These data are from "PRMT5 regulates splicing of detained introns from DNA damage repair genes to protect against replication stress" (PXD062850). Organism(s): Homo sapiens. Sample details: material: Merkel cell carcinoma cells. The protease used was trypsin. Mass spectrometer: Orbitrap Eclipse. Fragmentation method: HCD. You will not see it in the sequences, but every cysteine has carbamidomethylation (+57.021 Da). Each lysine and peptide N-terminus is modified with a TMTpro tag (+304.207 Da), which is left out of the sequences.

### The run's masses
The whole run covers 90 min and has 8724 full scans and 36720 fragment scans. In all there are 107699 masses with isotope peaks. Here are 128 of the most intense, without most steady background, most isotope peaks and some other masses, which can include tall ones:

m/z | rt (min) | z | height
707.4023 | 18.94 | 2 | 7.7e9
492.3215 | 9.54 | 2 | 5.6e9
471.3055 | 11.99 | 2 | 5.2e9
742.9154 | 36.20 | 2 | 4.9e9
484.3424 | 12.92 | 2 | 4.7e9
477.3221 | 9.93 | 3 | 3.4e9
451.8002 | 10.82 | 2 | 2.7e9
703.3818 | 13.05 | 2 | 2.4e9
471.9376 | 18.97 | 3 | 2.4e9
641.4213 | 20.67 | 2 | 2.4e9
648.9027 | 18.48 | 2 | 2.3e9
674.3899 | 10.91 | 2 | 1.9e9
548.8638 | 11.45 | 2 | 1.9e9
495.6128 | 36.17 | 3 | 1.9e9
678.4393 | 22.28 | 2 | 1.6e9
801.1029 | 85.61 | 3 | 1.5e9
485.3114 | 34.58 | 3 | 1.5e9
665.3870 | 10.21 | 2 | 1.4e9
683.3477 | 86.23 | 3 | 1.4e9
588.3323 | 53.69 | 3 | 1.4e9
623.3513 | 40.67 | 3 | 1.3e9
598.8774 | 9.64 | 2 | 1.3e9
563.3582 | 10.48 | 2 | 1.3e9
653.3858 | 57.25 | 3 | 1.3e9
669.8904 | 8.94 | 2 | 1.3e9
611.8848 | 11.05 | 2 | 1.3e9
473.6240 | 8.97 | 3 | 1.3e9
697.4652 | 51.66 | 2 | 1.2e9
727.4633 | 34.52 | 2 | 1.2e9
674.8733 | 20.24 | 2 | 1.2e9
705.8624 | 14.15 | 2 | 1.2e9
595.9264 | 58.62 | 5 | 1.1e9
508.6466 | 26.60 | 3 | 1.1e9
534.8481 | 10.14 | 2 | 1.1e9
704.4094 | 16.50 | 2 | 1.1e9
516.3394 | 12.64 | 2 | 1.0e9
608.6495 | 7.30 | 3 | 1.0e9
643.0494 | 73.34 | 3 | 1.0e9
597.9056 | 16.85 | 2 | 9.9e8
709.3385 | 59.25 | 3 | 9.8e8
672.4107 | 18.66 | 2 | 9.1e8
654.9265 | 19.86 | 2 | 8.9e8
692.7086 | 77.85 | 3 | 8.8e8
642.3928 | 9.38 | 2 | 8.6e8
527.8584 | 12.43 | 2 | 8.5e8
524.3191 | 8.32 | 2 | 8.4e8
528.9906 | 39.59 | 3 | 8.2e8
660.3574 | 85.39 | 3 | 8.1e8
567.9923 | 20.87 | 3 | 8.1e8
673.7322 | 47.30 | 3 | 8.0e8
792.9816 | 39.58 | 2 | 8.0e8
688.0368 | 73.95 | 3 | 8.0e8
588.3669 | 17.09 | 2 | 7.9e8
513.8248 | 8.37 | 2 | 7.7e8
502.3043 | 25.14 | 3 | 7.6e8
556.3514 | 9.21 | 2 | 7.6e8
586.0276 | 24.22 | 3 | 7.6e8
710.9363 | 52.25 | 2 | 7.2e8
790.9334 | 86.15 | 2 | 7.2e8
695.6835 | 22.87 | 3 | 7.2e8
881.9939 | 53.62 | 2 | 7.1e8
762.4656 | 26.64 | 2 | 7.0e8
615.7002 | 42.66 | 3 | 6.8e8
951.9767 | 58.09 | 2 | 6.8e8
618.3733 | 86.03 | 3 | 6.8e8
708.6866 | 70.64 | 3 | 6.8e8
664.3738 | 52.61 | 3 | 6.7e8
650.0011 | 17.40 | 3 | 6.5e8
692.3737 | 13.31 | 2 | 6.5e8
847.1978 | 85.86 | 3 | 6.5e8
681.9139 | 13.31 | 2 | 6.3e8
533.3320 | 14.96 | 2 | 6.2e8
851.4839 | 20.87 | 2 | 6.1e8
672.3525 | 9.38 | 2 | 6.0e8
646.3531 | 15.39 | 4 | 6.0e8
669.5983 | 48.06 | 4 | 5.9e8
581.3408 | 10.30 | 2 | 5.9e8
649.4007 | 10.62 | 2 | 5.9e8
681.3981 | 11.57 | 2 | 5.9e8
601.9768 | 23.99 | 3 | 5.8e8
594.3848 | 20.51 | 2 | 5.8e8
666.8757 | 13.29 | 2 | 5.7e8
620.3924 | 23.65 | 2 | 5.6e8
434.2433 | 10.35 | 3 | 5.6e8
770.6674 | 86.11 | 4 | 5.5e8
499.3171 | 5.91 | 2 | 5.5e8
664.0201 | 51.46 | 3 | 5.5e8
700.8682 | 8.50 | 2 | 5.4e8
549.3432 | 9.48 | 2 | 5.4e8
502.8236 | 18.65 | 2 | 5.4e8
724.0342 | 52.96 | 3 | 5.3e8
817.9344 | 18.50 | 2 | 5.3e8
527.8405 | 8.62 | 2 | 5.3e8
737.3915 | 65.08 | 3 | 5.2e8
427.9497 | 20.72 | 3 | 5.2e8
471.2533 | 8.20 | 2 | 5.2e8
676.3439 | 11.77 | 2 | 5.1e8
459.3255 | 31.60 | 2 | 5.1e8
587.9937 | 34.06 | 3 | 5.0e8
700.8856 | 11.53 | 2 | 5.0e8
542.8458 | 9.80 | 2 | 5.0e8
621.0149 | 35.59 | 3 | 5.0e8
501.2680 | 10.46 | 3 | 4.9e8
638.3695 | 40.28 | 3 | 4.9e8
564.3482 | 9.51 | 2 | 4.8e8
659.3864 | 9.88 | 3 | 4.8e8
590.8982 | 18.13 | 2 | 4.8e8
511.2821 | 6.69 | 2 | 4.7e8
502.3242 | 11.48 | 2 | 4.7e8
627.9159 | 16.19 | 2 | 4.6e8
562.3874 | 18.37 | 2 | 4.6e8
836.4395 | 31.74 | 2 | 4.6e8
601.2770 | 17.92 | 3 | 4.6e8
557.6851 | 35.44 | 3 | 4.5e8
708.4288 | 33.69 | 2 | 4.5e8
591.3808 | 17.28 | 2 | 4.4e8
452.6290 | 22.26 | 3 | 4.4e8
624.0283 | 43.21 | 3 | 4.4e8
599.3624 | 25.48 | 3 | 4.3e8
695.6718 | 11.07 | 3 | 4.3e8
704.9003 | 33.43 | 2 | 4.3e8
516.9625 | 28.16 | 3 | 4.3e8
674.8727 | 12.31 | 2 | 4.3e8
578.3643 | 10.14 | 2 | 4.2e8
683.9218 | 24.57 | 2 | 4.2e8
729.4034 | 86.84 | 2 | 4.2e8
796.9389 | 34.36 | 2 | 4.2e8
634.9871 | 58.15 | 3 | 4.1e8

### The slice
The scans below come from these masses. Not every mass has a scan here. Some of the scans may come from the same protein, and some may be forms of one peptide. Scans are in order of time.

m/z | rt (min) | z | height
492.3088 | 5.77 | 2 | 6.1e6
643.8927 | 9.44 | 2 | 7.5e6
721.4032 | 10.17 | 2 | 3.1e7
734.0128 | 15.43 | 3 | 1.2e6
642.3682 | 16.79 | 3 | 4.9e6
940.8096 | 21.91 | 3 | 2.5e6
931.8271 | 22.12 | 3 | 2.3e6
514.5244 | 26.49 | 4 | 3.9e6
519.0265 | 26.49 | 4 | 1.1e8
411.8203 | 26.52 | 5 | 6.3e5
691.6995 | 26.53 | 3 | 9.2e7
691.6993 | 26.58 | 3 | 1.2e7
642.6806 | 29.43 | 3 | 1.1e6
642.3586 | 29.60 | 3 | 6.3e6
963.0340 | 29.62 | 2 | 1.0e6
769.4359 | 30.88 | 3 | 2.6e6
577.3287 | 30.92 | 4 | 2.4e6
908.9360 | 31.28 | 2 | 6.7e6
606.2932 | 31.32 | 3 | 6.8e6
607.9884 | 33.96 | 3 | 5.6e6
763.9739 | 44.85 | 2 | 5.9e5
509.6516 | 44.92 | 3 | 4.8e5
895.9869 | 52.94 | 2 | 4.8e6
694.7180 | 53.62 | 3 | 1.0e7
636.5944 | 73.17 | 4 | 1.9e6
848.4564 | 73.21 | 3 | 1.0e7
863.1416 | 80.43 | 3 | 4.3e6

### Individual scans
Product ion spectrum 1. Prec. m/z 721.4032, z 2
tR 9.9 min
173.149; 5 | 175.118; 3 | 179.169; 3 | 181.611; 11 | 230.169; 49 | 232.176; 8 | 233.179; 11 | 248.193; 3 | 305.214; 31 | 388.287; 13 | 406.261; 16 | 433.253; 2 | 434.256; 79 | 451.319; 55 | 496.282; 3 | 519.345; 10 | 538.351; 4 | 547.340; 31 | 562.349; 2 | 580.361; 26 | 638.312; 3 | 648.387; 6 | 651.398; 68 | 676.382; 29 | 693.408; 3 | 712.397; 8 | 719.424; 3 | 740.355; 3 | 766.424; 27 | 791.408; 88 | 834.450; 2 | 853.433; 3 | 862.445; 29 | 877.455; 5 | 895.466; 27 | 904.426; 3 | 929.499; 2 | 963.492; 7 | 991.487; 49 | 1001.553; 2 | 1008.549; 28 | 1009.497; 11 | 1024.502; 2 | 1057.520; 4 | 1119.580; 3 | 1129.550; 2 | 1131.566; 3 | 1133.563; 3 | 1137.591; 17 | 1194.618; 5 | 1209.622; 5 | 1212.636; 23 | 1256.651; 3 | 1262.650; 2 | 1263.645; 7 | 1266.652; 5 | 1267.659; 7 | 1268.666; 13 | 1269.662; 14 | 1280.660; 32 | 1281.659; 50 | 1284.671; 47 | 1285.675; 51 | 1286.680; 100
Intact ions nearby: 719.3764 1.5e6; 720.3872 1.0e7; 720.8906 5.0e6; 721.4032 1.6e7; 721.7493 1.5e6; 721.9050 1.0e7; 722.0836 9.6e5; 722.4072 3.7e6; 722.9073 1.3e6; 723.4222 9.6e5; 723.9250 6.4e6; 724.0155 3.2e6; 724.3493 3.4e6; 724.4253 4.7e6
Fragment assignments: 451.319 is y1 +K | 580.361 is y2 +E | 651.398 is y3 +A | 766.424 is y4 +D | 895.466 is y5 +E | 1008.549 is y6 +L | 434.256 is b1 +E | 547.340 is b2 +L | 676.382 is b3 +E | 791.408 is b4 +D | 862.445 is b5 +A | 991.487 is b6 +E | 562.349 is y2-H2O | 877.455 is y5-H2O | 406.261 is a1 | 519.345 is a2 | 648.387 is a3 | 834.450 is a5 | 963.492 is a6 | 712.397 is p-H2O(2+) | 305.214 is cleaved tag
First choice: ELEDAEK [0.75]; else EIEDAEK [0.25]
The I/L forms fit the peaks equally well.
Source protein: 26S proteasome non-ATPase regulatory subunit 6 (PSMD6, Q15008) (or a close relative)

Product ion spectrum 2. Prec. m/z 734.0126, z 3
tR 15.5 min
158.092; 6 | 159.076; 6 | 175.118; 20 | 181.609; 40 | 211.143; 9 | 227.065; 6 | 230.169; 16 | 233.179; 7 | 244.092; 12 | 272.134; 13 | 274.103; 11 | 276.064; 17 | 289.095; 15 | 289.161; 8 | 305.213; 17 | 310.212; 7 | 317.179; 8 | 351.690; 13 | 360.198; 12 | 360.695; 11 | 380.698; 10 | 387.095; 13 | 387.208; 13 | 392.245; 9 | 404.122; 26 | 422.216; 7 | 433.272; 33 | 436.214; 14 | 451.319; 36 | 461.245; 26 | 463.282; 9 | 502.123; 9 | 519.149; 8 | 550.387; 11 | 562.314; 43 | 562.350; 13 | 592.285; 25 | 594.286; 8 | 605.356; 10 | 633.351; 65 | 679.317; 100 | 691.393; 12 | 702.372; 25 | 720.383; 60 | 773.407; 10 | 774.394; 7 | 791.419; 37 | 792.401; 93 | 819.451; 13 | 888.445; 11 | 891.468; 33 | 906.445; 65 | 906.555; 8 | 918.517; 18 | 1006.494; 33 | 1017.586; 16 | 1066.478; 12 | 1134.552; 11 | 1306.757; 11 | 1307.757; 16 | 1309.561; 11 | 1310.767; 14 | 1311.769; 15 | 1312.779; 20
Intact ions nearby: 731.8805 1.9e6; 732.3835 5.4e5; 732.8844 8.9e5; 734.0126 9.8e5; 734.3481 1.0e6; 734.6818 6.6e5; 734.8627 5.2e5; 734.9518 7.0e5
Fragment assignments: 175.118 is y1 +R | 289.161 is y2 +N | 360.198 is y3 +A | 461.245 is y4 +T | 592.285 is y5 +M | 679.317 is y6 +S | 792.401 is y7 +I | 891.468 is y8 +V | 1006.494 is y9 +D | 1134.552 is y10 +Q | 433.272 is b1 +Q | 562.314 is b2 +E | 633.351 is b3 +A | 720.383 is b4 +S | 791.419 is b5 +A | 906.445 is b6 +D | 1066.478 is b7 +C | 1309.561 is b9 +QD | 158.092 is y1-NH3 | 272.134 is y2-NH3 | 702.372 is b4-H2O | 773.407 is b5-H2O | 774.394 is b5-NH3 | 605.356 is a3 | 159.076 is int. AS | 244.092 is int. QD | 274.103 is int. SAD | 276.064 is int. DC | 289.095 is int. CQ | 404.122 is int. DCQ | 519.149 is int. DCQD | 305.213 is cleaved tag
First choice: QEASADCQDVISMTANR [0.99]
Source protein: E3 ubiquitin-protein ligase HACE1 (HACE1, Q8IYU2)
Apparently also in the isolation window: SAVEQVVK (2+, m/z 734.45): 451.319 is y1 | 463.282 is b2 | 550.387 is y2 | 562.350 is b3 | 691.393 is b4 | 819.451 is b5 | 906.555 is y5 | 918.517 is b6 | 1017.586 is b7

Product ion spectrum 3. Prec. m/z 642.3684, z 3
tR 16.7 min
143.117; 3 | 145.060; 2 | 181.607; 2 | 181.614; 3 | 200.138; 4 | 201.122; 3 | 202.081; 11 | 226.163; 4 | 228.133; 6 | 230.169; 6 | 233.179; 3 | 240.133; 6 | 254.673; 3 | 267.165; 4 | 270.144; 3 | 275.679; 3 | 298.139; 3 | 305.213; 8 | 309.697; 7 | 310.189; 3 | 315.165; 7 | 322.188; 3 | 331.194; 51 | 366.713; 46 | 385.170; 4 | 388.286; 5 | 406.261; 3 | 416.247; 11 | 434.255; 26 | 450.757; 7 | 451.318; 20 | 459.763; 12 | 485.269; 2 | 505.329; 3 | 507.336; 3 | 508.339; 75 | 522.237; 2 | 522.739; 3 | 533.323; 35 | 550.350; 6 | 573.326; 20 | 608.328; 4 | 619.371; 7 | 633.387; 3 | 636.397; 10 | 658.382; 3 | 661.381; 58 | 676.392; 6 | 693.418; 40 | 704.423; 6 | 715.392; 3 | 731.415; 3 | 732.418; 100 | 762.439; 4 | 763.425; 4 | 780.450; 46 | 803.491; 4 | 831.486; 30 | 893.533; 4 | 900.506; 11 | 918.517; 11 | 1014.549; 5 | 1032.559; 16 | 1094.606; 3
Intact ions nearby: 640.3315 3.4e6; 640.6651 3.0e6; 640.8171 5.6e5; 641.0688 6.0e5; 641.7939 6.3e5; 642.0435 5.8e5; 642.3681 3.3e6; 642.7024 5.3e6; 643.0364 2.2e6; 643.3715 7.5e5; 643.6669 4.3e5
Fragment assignments: 451.318 is y1 +K | 226.163 is y1(2+) | 508.339 is y2 +G | 254.673 is y2(2+) | 636.397 is y3 +Q | 693.418 is y4 +G | 780.450 is y5 +S | 893.533 is y6 +L | 1094.606 is y8 +SN | 434.255 is b1 +E | 533.323 is b2 +V | 661.381 is b3 +Q | 732.418 is b4 +A | 831.486 is b5 +V | 918.517 is b6 +S | 1032.559 is b7 +N | 619.371 is y3-NH3 | 310.189 is y3-NH3(2+) | 676.392 is y4-NH3 | 762.439 is y5-H2O | 763.425 is y5-NH3 | 715.392 is b4-NH3 | 900.506 is b6-H2O | 1014.549 is b7-H2O | 406.261 is a1 | 505.329 is a2 | 633.387 is a3 | 704.423 is a4 | 803.491 is a5 | 145.060 is int. SG | 200.138 is int. VQ-CO | 201.122 is int. LS | 202.081 is int. SN | 228.133 is int. VQ | 315.165 is int. SNL | 305.213 is cleaved tag
First choice: EVQAVSNLSGQGK [0.99]
Source protein: Protein BANP (BANP, Q8N9N5)

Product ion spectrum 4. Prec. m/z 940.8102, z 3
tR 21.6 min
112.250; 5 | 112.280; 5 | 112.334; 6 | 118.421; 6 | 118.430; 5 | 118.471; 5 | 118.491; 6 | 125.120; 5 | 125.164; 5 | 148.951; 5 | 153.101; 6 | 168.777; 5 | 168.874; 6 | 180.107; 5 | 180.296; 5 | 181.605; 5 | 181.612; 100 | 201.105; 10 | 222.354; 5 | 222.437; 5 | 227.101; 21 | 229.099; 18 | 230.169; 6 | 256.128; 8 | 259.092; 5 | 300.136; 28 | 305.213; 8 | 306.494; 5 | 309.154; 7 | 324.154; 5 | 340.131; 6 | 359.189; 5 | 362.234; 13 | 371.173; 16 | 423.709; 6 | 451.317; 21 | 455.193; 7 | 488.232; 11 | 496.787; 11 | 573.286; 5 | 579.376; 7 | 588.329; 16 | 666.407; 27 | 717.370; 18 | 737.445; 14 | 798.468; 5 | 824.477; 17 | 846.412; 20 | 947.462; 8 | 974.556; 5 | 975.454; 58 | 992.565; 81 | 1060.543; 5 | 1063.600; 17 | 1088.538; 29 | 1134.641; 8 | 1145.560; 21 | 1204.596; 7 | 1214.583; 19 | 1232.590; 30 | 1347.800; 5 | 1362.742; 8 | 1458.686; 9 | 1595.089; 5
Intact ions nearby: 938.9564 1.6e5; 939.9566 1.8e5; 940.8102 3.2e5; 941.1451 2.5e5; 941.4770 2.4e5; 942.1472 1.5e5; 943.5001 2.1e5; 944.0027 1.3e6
Fragment assignments: 451.317 is y1 +K | 579.376 is y2 +Q | 666.407 is y3 +S | 737.445 is y4 +A | 824.477 is y5 +S | 992.565 is y7 +PA | 496.787 is y7(2+) | 1063.600 is y8 +A | 1134.641 is y9 +A | 1362.742 is y11 +PM | 362.234 is b1 +G | 588.329 is b3 +PE | 717.370 is b4 +E | 846.412 is b5 +E | 975.454 is b6 +E | 1088.538 is b7 +I | 1145.560 is b8 +G | 1232.590 is b9 +S | 1458.686 is b11 +PE | 974.556 is y7-H2O | 1214.583 is b9-H2O | 947.462 is a6 | 1060.543 is a7 | 1204.596 is a9 | 201.105 is int. PM-CO | 227.101 is int. PE | 229.099 is int. PM | 256.128 is int. PAS | 259.092 is int. EE | 300.136 is int. PMA | 324.154 is int. PEP | 371.173 is int. PMAA | 455.193 is int. PEPM | 305.213 is cleaved tag
First choice: GPEEEEIGSPEPMAAPASASQK [0.99]
Source protein: Kinesin-like protein KIF22 (KIF22, Q14807)

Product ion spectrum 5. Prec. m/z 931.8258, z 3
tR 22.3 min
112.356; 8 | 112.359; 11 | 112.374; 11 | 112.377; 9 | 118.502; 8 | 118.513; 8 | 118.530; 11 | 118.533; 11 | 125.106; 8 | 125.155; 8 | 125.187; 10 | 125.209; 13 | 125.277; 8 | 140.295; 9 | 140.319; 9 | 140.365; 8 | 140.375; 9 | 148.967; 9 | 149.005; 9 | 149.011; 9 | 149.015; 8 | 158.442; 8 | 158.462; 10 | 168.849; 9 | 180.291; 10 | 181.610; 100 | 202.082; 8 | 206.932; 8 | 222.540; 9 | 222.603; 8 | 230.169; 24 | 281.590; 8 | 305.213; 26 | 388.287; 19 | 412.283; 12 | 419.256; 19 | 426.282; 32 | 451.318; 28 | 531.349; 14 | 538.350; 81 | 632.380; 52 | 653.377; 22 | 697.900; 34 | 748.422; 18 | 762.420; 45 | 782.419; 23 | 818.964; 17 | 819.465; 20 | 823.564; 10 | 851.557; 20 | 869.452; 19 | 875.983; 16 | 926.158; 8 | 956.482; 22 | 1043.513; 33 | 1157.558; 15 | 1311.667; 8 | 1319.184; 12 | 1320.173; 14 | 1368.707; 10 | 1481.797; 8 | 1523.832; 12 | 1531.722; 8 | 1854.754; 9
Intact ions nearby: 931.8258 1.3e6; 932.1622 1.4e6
Fragment assignments: 451.318 is y1 +K | 538.350 is y2 +S | 653.377 is y3 +D | 782.419 is y4 +E | 869.452 is y5 +S | 956.482 is y6 +S | 1043.513 is y7 +S | 1157.558 is y8 +N | 419.256 is b1 +N | 851.557 is b2 +K | 426.282 is b2(2+) | 531.349 is b4(2+) +PL | 632.380 is b6(2+) +SD | 697.900 is b7(2+) +M | 1523.832 is b8 +E | 762.420 is b8(2+) | 818.964 is b9(2+) +L | 875.983 is b10(2+) +N | 823.564 is a2 | 926.158 is p-NH3(3+) | 202.082 is int. NS | 305.213 is cleaved tag | 819.465 is b9(2+) M+1
First choice: NKPLSDMELNSSSEDSK [0.99]
Source protein: Zinc finger protein 609 (ZNF609, O15014)

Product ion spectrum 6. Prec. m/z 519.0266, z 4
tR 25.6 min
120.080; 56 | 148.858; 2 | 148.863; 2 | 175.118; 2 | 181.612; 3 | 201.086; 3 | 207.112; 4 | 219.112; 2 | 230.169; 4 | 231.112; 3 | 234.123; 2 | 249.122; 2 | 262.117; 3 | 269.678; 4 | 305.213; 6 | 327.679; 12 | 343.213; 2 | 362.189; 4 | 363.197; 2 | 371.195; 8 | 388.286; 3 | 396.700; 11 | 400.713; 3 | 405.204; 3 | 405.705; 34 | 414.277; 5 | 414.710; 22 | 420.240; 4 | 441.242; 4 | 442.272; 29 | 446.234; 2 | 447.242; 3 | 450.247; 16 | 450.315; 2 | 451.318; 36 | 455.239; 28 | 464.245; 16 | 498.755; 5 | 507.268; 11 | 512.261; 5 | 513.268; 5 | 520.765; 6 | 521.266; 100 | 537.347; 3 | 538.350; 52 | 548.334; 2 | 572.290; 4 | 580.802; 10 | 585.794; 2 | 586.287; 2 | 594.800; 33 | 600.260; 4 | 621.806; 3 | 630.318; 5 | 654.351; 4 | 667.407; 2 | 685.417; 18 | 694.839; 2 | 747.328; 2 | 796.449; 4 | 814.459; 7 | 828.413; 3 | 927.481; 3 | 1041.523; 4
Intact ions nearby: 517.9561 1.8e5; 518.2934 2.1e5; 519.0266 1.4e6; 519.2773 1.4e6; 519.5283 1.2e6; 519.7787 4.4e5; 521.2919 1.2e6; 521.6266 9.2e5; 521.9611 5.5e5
Fragment assignments: 451.318 is y1 +K | 538.350 is y2 +S | 269.678 is y2(2+) | 685.417 is y3 +F | 343.213 is y3(2+) | 814.459 is y4 +E | 442.272 is b1 +H | 654.351 is b3 +PD | 327.679 is b3(2+) | 371.195 is b4(2+) +S | 828.413 is b5 +S | 414.710 is b5(2+) | 927.481 is b6 +V | 464.245 is b6(2+) | 1041.523 is b7 +N | 521.266 is b7(2+) | 594.800 is b8(2+) +F | 630.318 is b9(2+) +A | 694.839 is b10(2+) +E | 667.407 is y3-H2O | 796.449 is y4-H2O | 362.189 is b4-H2O(2+) | 405.705 is b5-H2O(2+) | 455.239 is b6-H2O(2+) | 512.261 is b7-H2O(2+) | 585.794 is b8-H2O(2+) | 586.287 is b8-NH3(2+) | 621.806 is b9-NH3(2+) | 414.277 is a1 | 201.086 is int. AE | 219.112 is int. FA | 234.123 is int. NF-CO | 262.117 is int. NF | 600.260 is int. PDSSVN | 120.080 is Imm-F | 305.213 is cleaved tag
First choice: HPDSSVNFAEFSK [0.99]
Source protein: High mobility group protein B2 (HMGB2, P26583)

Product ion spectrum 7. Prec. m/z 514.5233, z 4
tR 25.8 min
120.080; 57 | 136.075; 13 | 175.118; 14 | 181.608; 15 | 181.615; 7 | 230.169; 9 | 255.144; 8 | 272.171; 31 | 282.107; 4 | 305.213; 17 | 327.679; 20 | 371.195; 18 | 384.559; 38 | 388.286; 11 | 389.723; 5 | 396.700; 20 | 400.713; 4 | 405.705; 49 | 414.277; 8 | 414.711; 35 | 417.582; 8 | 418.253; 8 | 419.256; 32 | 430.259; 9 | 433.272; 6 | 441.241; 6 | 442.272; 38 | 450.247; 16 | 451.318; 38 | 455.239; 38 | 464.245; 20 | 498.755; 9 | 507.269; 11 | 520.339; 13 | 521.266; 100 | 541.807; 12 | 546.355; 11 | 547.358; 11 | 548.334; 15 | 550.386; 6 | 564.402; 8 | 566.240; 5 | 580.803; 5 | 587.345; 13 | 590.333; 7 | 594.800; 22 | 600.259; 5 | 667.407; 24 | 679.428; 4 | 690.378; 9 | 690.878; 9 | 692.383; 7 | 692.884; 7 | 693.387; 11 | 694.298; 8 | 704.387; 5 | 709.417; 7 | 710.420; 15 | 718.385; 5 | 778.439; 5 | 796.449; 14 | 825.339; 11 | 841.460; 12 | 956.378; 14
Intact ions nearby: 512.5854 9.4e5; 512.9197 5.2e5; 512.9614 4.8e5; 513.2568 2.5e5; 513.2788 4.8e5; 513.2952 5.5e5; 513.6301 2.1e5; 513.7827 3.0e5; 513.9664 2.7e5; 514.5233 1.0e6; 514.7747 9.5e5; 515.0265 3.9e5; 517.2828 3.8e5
Compared with scan 6, the neutral mass is about 18.01 Da lighter. The peaks in common include scan 6's b1, b3(2+), b4(2+), b5(2+), b6(2+), b7(2+), b8(2+) and y1. Moved by the same mass: that scan's y2 to 520.339, y3 to 667.407, y4 to 796.449.
Fragment assignments: 451.318 is y1 +K | 520.339 is y2 +S[-18.0106] | 667.407 is y3 +F | 796.449 is y4 +E | 442.272 is b1 +H | 327.679 is b3(2+) +PD | 371.195 is b4(2+) +S | 414.711 is b5(2+) +S | 464.245 is b6(2+) +V | 521.266 is b7(2+) +N | 594.800 is b8(2+) +F | 778.439 is y4-H2O | 389.723 is y4-H2O(2+) | 405.705 is b5-H2O(2+) | 455.239 is b6-H2O(2+) | 414.277 is a1 | 600.259 is int. PDSSVN | 120.080 is Imm-F | 305.213 is cleaved tag
First choice: HPDSSVNFAEFS[-18.0106]K [0.90]
Source protein: High mobility group protein B2 (HMGB2, P26583)

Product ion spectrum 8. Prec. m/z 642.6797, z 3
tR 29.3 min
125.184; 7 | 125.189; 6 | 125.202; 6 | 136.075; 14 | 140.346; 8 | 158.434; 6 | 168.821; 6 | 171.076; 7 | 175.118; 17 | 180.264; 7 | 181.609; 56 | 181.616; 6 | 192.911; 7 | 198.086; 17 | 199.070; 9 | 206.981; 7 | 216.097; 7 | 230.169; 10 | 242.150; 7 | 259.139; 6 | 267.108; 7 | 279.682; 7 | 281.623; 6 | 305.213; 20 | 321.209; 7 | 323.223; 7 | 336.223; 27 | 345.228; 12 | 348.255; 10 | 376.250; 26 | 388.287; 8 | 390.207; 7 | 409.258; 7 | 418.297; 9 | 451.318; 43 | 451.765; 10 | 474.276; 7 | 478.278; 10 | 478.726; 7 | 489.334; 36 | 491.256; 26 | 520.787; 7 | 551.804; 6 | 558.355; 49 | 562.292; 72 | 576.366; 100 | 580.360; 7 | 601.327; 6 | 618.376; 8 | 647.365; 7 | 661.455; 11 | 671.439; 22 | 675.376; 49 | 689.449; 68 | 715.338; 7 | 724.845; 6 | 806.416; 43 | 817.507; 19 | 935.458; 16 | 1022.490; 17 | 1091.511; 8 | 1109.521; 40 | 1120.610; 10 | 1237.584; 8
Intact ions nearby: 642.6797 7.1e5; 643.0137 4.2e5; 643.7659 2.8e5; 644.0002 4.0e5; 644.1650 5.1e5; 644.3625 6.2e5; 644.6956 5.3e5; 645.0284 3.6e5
Fragment assignments: 175.118 is y1 +R | 390.207 is y3 +NT | 491.256 is y4 +T | 562.292 is y5 +A | 675.376 is y6 +I | 806.416 is y7 +M | 935.458 is y8 +E | 1022.490 is y9 +S | 1109.521 is y10 +S | 1237.584 is y11 +Q | 376.250 is b1 +A | 489.334 is b2 +I | 576.366 is b3 +S | 689.449 is b4 +I | 817.507 is b5 +Q | 1120.610 is b8 +SSE | 259.139 is y2-NH3 | 1091.511 is y10-H2O | 558.355 is b3-H2O | 671.439 is b4-H2O | 348.255 is a1 | 661.455 is a4 | 198.086 is int. QS-H2O | 216.097 is int. QS | 242.150 is int. IQ | 305.213 is cleaved tag
First choice: AISIQSSEMIATNTR [0.99]
Source protein: Bridge-like lipid transfer protein family member 3B (BLTP3B, A0JNW5)

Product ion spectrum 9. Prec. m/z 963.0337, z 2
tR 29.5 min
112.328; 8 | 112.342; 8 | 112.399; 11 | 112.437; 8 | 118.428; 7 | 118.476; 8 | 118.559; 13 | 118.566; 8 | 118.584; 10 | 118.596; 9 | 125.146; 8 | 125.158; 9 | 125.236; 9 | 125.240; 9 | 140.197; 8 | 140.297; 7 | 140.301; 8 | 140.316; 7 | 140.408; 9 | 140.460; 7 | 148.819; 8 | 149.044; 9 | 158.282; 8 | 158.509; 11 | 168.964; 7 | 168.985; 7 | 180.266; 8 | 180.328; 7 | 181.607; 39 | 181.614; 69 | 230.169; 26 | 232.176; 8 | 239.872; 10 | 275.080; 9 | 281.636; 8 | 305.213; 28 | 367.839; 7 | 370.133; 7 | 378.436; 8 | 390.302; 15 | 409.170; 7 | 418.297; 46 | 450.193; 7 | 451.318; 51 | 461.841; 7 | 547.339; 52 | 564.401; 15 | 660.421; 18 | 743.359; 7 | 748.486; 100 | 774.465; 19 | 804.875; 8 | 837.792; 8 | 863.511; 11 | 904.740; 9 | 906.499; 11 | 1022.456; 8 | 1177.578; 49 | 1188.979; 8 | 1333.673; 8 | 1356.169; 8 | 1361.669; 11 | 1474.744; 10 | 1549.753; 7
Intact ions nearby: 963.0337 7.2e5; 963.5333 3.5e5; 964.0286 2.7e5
Fragment assignments: 451.318 is y1 +K | 564.401 is y2 +I | 748.486 is y4 +PS | 863.511 is y5 +D | 418.297 is b1 +L | 547.339 is b2 +E | 660.421 is b3 +I | 774.465 is b4 +N | 1177.578 is b7 +CQD | 1361.669 is b9 +PS | 1474.744 is b10 +I | 390.302 is a1 | 1333.673 is a9 | 275.080 is int. NC | 305.213 is cleaved tag
First choice: LEINCQDPSIK [0.99]
Source protein: Protein BANP (BANP, Q8N9N5)

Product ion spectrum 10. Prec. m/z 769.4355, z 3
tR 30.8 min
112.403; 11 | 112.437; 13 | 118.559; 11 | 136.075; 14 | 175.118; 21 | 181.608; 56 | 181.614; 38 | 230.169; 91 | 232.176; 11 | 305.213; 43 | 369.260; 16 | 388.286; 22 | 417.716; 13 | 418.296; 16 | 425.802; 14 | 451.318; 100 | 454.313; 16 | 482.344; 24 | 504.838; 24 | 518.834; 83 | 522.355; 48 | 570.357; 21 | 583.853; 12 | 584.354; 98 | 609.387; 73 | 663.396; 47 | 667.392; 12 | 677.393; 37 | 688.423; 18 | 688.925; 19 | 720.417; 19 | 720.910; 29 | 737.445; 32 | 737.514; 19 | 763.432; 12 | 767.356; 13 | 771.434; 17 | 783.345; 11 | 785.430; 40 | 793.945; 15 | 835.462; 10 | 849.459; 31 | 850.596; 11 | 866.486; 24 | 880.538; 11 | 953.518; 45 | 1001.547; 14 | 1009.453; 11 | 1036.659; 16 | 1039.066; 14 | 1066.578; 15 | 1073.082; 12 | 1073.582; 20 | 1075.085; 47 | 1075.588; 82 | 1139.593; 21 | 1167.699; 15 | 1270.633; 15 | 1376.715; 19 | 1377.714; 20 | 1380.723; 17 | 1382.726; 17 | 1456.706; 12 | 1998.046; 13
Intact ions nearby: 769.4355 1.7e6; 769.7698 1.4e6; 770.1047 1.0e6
Fragment assignments: 451.318 is y1 +K | 522.355 is y2 +A | 609.387 is y3 +S | 737.445 is y4 +Q | 866.486 is y5 +E | 953.518 is y6 +S | 1139.593 is y7 +W | 1270.633 is y8 +M | 1456.706 is y10 +GE | 737.514 is b1 +K | 369.260 is b1(2+) | 850.596 is b2 +L | 425.802 is b2(2+) | 454.313 is b3(2+) +G | 1036.659 is b4 +E | 518.834 is b4(2+) | 1167.699 is b5 +M | 584.354 is b5(2+) | 677.393 is b6(2+) +W | 720.910 is b7(2+) +S | 785.430 is b8(2+) +E | 849.459 is b9(2+) +Q | 720.417 is y4-NH3 | 763.432 is p-H2O(3+) | 305.213 is cleaved tag
First choice: KLGEMWSEQSAK [0.99]
Source protein: High mobility group protein B2 (HMGB2, P26583)

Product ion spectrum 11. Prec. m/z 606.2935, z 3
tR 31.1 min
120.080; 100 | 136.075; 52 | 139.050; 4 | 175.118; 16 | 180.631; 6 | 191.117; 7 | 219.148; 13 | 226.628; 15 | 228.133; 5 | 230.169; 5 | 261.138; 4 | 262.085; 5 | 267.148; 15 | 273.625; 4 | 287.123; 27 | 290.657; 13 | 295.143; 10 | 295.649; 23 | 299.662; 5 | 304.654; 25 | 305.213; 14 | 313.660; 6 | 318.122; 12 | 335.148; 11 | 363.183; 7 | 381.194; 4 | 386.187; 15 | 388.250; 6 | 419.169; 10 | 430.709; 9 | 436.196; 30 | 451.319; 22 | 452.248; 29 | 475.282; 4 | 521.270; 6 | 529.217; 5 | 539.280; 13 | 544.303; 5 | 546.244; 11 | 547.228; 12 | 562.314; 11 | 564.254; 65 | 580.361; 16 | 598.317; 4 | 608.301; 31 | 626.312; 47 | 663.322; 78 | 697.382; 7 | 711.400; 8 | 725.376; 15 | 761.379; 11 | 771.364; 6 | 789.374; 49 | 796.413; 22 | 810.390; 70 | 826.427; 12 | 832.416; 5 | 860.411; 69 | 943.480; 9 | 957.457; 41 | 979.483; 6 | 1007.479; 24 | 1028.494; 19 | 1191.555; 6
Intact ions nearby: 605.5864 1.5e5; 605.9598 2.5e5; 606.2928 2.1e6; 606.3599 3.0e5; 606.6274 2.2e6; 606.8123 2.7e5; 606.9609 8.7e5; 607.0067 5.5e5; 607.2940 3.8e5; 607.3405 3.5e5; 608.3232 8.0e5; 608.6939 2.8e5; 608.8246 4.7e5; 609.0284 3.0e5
Fragment assignments: 175.118 is y1 +R | 335.148 is y2 +C | 436.196 is y3 +T | 564.254 is y4 +Q | 663.322 is y5 +V | 810.390 is y6 +F | 957.457 is y7 +F | 1028.494 is y8 +A | 1191.555 is y9 +Y | 452.248 is b1 +M[+15.9949] | 539.280 is b2 +S | 626.312 is b3 +S | 789.374 is b4 +Y | 860.411 is b5 +A | 1007.479 is b6 +F | 318.122 is y2-NH3 | 419.169 is y3-NH3 | 546.244 is y4-H2O | 547.228 is y4-NH3 | 273.625 is y4-H2O(2+) | 475.282 is b2-CH4SO | 521.270 is b2-H2O | 562.314 is b3-CH4SO | 608.301 is b3-H2O | 725.376 is b4-CH4SO | 771.364 is b4-H2O | 796.413 is b5-CH4SO | 943.480 is b6-CH4SO | 598.317 is a3 | 761.379 is a4 | 832.416 is a5 | 979.483 is a6 | 228.133 is int. VQ | 262.085 is int. TC | 267.148 is int. FF-CO | 295.143 is int. FF | 120.080 is Imm-F | 136.075 is Imm-Y | 305.213 is cleaved tag
First choice: M[+15.9949]SSYAFFVQTCR [0.99]
Source protein: High mobility group protein B2 (HMGB2, P26583) (or a close relative)

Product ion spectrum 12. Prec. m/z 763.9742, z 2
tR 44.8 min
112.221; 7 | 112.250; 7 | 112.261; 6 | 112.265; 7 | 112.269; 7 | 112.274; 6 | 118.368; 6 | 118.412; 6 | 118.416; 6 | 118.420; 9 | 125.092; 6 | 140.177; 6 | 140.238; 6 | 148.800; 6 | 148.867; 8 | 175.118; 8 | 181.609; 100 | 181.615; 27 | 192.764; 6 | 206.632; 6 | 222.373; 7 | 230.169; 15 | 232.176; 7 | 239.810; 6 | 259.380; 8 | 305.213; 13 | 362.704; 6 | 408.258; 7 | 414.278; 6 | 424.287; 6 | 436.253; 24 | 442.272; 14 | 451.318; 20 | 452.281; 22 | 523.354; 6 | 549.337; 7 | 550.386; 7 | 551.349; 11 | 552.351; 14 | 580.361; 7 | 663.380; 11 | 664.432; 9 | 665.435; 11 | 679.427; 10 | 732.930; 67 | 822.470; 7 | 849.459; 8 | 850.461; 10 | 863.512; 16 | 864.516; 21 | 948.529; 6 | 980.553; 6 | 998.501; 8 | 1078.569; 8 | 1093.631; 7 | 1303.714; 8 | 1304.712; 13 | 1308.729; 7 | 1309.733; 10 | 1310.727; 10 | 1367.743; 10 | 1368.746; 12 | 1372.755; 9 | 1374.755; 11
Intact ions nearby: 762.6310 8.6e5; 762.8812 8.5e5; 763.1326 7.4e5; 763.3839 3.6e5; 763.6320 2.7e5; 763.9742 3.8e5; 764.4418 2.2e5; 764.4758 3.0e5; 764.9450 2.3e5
Fragment assignments: 451.318 is y1 +K | 550.386 is y2 +V | 679.427 is y3 +E | 863.512 is y5 +PS | 452.281 is b1 +F | 551.349 is b2 +V | 664.432 is b3 +I | 424.287 is a1 | 523.354 is a2 | 305.213 is cleaved tag
First choice: FVIPSEVK [0.90]
Source protein: Bridge-like lipid transfer protein family member 3B (BLTP3B, A0JNW5)

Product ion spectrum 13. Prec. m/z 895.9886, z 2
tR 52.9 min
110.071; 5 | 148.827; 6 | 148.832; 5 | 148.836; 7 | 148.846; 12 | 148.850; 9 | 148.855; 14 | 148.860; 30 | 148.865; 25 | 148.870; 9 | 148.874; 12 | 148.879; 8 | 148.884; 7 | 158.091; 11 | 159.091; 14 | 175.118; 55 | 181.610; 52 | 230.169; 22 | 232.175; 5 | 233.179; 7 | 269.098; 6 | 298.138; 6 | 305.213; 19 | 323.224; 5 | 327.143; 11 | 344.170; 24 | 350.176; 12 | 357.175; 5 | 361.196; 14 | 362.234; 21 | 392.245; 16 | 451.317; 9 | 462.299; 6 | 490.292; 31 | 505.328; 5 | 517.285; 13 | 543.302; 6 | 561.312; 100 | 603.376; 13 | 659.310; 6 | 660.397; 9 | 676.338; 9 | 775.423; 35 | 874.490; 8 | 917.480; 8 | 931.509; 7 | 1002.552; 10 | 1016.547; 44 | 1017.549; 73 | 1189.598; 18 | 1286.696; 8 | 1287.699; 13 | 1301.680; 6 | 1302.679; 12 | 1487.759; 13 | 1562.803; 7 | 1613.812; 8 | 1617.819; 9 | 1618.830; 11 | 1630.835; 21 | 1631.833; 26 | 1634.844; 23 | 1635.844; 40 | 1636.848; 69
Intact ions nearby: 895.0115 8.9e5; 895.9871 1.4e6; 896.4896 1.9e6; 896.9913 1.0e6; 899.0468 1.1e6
Fragment assignments: 175.118 is y1 +R | 361.196 is y2 +W | 561.312 is y4 +TV | 676.338 is y5 +D | 917.480 is y8 +GAL | 1016.547 is y9 +V | 1301.680 is y12 +LGD | 362.234 is b1 +G | 490.292 is b2 +Q | 603.376 is b3 +L | 660.397 is b4 +G | 775.423 is b5 +D | 874.490 is b6 +V | 931.509 is b7 +G | 1002.552 is b8 +A | 158.091 is y1-NH3 | 344.170 is y2-NH3 | 543.302 is y4-H2O | 659.310 is y5-NH3 | 462.299 is a2 | 357.175 is int. GALD | 159.091 is Imm-W | 305.213 is cleaved tag
First choice: GQLGDVGALDTVWR [0.99]
Source protein: Tyrosine-protein phosphatase non-receptor type 23 (PTPN23, Q9H3S7)

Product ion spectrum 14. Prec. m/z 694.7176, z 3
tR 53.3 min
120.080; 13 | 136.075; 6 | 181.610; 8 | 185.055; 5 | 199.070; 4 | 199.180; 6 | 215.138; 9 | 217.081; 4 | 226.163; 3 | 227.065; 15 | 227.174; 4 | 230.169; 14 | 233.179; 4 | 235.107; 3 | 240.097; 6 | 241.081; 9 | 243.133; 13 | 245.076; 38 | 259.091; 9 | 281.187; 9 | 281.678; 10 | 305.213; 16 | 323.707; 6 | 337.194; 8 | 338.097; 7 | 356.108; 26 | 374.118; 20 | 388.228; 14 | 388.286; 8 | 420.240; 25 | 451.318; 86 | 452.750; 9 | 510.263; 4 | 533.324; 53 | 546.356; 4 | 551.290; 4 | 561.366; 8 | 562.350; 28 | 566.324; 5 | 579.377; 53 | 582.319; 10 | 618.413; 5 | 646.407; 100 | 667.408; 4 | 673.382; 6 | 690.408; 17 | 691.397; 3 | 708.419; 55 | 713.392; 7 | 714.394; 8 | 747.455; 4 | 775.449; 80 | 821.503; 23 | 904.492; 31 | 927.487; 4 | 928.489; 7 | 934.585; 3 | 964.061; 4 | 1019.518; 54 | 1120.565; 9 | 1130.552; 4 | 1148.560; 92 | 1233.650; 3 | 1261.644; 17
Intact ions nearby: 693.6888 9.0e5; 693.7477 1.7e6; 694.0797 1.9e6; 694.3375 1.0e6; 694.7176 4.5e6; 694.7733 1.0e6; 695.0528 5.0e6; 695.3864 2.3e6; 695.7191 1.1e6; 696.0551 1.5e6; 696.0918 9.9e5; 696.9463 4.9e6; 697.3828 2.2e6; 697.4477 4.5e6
Fragment assignments: 451.318 is y1 +K | 226.163 is y1(2+) | 579.377 is y2 +Q | 708.419 is y3 +E | 821.503 is y4 +L | 934.585 is y5 +L | 420.240 is b1 +D | 533.324 is b2 +L | 646.407 is b3 +L | 775.449 is b4 +E | 904.492 is b5 +E | 1019.518 is b6 +D | 1148.560 is b7 +E | 1261.644 is b8 +L | 561.366 is y2-H2O | 562.350 is y2-NH3 | 281.678 is y2-NH3(2+) | 690.408 is y3-H2O | 691.397 is y3-NH3 | 1130.552 is b7-H2O | 618.413 is a3 | 747.455 is a4 | 1120.565 is a7 | 1233.650 is a8 | 199.180 is int. LL-CO | 215.138 is int. LE-CO | 217.081 is int. ED-CO | 227.065 is int. ED-H2O | 227.174 is int. LL | 241.081 is int. EE-H2O | 243.133 is int. LE | 245.076 is int. ED | 259.091 is int. EE | 356.108 is int. EED-H2O | 374.118 is int. EED | 305.213 is cleaved tag
First choice: DLLEEDELLEQK [0.99]
Source protein: Tyrosine-protein phosphatase non-receptor type 23 (PTPN23, Q9H3S7)

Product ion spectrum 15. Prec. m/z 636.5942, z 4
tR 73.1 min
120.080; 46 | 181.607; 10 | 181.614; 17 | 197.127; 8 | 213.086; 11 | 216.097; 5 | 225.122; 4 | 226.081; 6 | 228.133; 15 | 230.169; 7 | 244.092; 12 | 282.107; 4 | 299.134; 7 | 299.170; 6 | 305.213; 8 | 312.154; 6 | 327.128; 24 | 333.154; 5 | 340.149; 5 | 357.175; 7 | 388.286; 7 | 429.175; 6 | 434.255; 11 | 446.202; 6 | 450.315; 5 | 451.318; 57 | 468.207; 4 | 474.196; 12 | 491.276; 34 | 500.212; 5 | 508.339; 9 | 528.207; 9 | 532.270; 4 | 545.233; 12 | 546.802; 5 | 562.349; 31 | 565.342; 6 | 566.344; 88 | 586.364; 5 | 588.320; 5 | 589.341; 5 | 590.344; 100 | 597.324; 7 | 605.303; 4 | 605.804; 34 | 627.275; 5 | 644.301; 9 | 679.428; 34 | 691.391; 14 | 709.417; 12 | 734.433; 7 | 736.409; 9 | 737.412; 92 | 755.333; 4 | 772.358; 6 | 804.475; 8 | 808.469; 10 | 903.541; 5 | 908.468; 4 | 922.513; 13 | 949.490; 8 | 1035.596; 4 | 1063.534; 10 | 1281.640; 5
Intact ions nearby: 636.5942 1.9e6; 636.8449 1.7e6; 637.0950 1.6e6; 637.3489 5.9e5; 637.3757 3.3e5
Fragment assignments: 451.318 is y1 +K | 566.344 is y2 +D | 679.428 is y3 +L | 808.469 is y4 +E | 922.513 is y5 +N | 1035.596 is y6 +I | 434.255 is b1 +E | 491.276 is b2 +G | 590.344 is b3 +V | 737.412 is b4 +F | 949.490 is b6 +PD | 1063.534 is b7 +N | 1281.640 is b9 +FA | 562.349 is a3 | 709.417 is a4 | 213.086 is int. PD | 216.097 is int. NE-CO | 226.081 is int. NE-H2O | 228.133 is int. VQ | 244.092 is int. NE | 299.170 is int. AVQ | 327.128 is int. PDN | 333.154 is int. NFA | 357.175 is int. INE | 474.196 is int. FPDN | 545.233 is int. PDNFA | 644.301 is int. PDNFAV | 120.080 is Imm-F | 305.213 is cleaved tag
First choice: EGVFPDNFAVQINELDK [0.99]
Source protein: CD2-associated protein (CD2AP, Q9Y5K6)

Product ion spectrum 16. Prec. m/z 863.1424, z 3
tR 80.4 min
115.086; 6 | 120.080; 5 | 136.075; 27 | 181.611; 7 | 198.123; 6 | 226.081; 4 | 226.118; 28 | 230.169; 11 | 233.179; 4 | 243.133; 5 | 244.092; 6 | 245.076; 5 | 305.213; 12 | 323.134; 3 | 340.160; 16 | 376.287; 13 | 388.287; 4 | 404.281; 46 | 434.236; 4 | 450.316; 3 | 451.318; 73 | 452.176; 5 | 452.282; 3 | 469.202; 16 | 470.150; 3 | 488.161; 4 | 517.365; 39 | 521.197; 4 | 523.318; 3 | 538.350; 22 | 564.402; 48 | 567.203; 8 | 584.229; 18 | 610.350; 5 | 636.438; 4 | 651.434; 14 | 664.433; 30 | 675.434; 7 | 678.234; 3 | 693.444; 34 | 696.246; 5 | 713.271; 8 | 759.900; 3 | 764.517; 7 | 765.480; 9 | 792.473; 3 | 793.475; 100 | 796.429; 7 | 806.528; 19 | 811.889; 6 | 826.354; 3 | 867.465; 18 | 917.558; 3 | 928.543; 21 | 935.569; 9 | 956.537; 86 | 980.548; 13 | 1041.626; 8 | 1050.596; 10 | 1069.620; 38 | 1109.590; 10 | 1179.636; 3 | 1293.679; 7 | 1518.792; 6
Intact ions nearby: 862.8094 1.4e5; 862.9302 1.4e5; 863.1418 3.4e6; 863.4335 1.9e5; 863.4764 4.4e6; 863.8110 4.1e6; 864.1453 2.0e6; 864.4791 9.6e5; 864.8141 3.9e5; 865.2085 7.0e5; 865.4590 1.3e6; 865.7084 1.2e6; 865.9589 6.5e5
Fragment assignments: 451.318 is y1 +K | 564.402 is y2 +L | 693.444 is y3 +E | 806.528 is y4 +L | 935.569 is y5 +E | 1050.596 is y6 +D | 1179.636 is y7 +E | 1293.679 is y8 +N | 1518.792 is y10 +PQ | 759.900 is y10(2+) | 404.281 is b1 +V | 517.365 is b2 +L | 664.433 is b3 +F | 793.475 is b4 +E | 956.537 is b5 +Y | 1069.620 is b6 +I | 675.434 is y3-H2O | 917.558 is y5-H2O | 376.287 is a1 | 636.438 is a3 | 765.480 is a4 | 928.543 is a5 | 1041.626 is a6 | 198.123 is int. PQ-CO | 226.081 is int. NE-H2O | 226.118 is int. PQ | 243.133 is int. EL | 244.092 is int. NE | 245.076 is int. ED | 340.160 is int. PQN | 469.202 is int. PQNE | 488.161 is int. NEDE | 584.229 is int. PQNED | 713.271 is int. PQNEDE | 120.080 is Imm-F | 136.075 is Imm-Y | 305.213 is cleaved tag
First choice: VLFEYIPQNEDELELK [0.99]
Source protein: CD2-associated protein (CD2AP, Q9Y5K6)

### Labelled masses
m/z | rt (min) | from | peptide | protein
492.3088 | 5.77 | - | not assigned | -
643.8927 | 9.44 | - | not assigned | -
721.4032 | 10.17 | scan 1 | ELEDAEK (I or L uncertain) | PSMD6 (or a close relative)
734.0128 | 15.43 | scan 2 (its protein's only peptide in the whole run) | QEASADCQDVISMTANR | HACE1 (rests on one peptide)
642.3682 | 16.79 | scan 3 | EVQAVSNLSGQGK | BANP
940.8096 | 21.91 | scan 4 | GPEEEEIGSPEPMAAPASASQK | KIF22
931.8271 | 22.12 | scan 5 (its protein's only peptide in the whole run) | NKPLSDMELNSSSEDSK | ZNF609 (rests on one peptide)
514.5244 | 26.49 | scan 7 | HPDSSVNFAEFS[-18.0106]K | HMGB2
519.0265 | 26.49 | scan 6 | HPDSSVNFAEFSK | HMGB2
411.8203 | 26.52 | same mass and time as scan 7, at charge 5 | HPDSSVNFAEFS[-18.0106]K | HMGB2
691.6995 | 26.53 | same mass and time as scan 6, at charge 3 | HPDSSVNFAEFSK | HMGB2
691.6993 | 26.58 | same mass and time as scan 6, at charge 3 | HPDSSVNFAEFSK | HMGB2
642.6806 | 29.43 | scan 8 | AISIQSSEMIATNTR | BLTP3B
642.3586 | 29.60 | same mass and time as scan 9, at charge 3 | LEINCQDPSIK | BANP
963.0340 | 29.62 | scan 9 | LEINCQDPSIK | BANP
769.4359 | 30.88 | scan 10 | KLGEMWSEQSAK | HMGB2
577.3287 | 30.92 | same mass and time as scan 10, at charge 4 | KLGEMWSEQSAK | HMGB2
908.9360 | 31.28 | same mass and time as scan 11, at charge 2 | M[+15.9949]SSYAFFVQTCR | HMGB2 (or a close relative)
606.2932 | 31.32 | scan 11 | M[+15.9949]SSYAFFVQTCR | HMGB2 (or a close relative)
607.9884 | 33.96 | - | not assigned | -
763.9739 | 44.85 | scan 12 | FVIPSEVK | BLTP3B
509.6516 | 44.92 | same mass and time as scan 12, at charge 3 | FVIPSEVK | BLTP3B
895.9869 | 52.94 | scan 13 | GQLGDVGALDTVWR | PTPN23
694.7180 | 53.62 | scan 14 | DLLEEDELLEQK | PTPN23
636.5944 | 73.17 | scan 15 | EGVFPDNFAVQINELDK | CD2AP
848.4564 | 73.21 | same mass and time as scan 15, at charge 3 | EGVFPDNFAVQINELDK | CD2AP
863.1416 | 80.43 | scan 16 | VLFEYIPQNEDELELK | CD2AP

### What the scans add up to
- Scans 3 and 9: 2 peptides of Protein BANP (BANP, Q8N9N5). These scans cover residues 44-54 and 263-275 of its 519 residues.
- Scans 6, 7, 10 and 11: 3 peptides of High mobility group protein B2 (HMGB2, P26583). These scans cover residues 13-24, 31-43 and 128-139 of its 209 residues. 1 of the peptides could also come from a close relative.
- Scans 8 and 12: 2 peptides of Bridge-like lipid transfer protein family member 3B (BLTP3B, A0JNW5). These scans cover residues 582-589 and 599-613 of its 1464 residues.
- Scans 13 and 14: 2 peptides of Tyrosine-protein phosphatase non-receptor type 23 (PTPN23, Q9H3S7). These scans cover residues 461-472 and 1183-1196 of its 1636 residues.
- Scans 15 and 16: 2 peptides of CD2-associated protein (CD2AP, Q9Y5K6). These scans cover residues 115-130 and 317-333 of its 639 residues.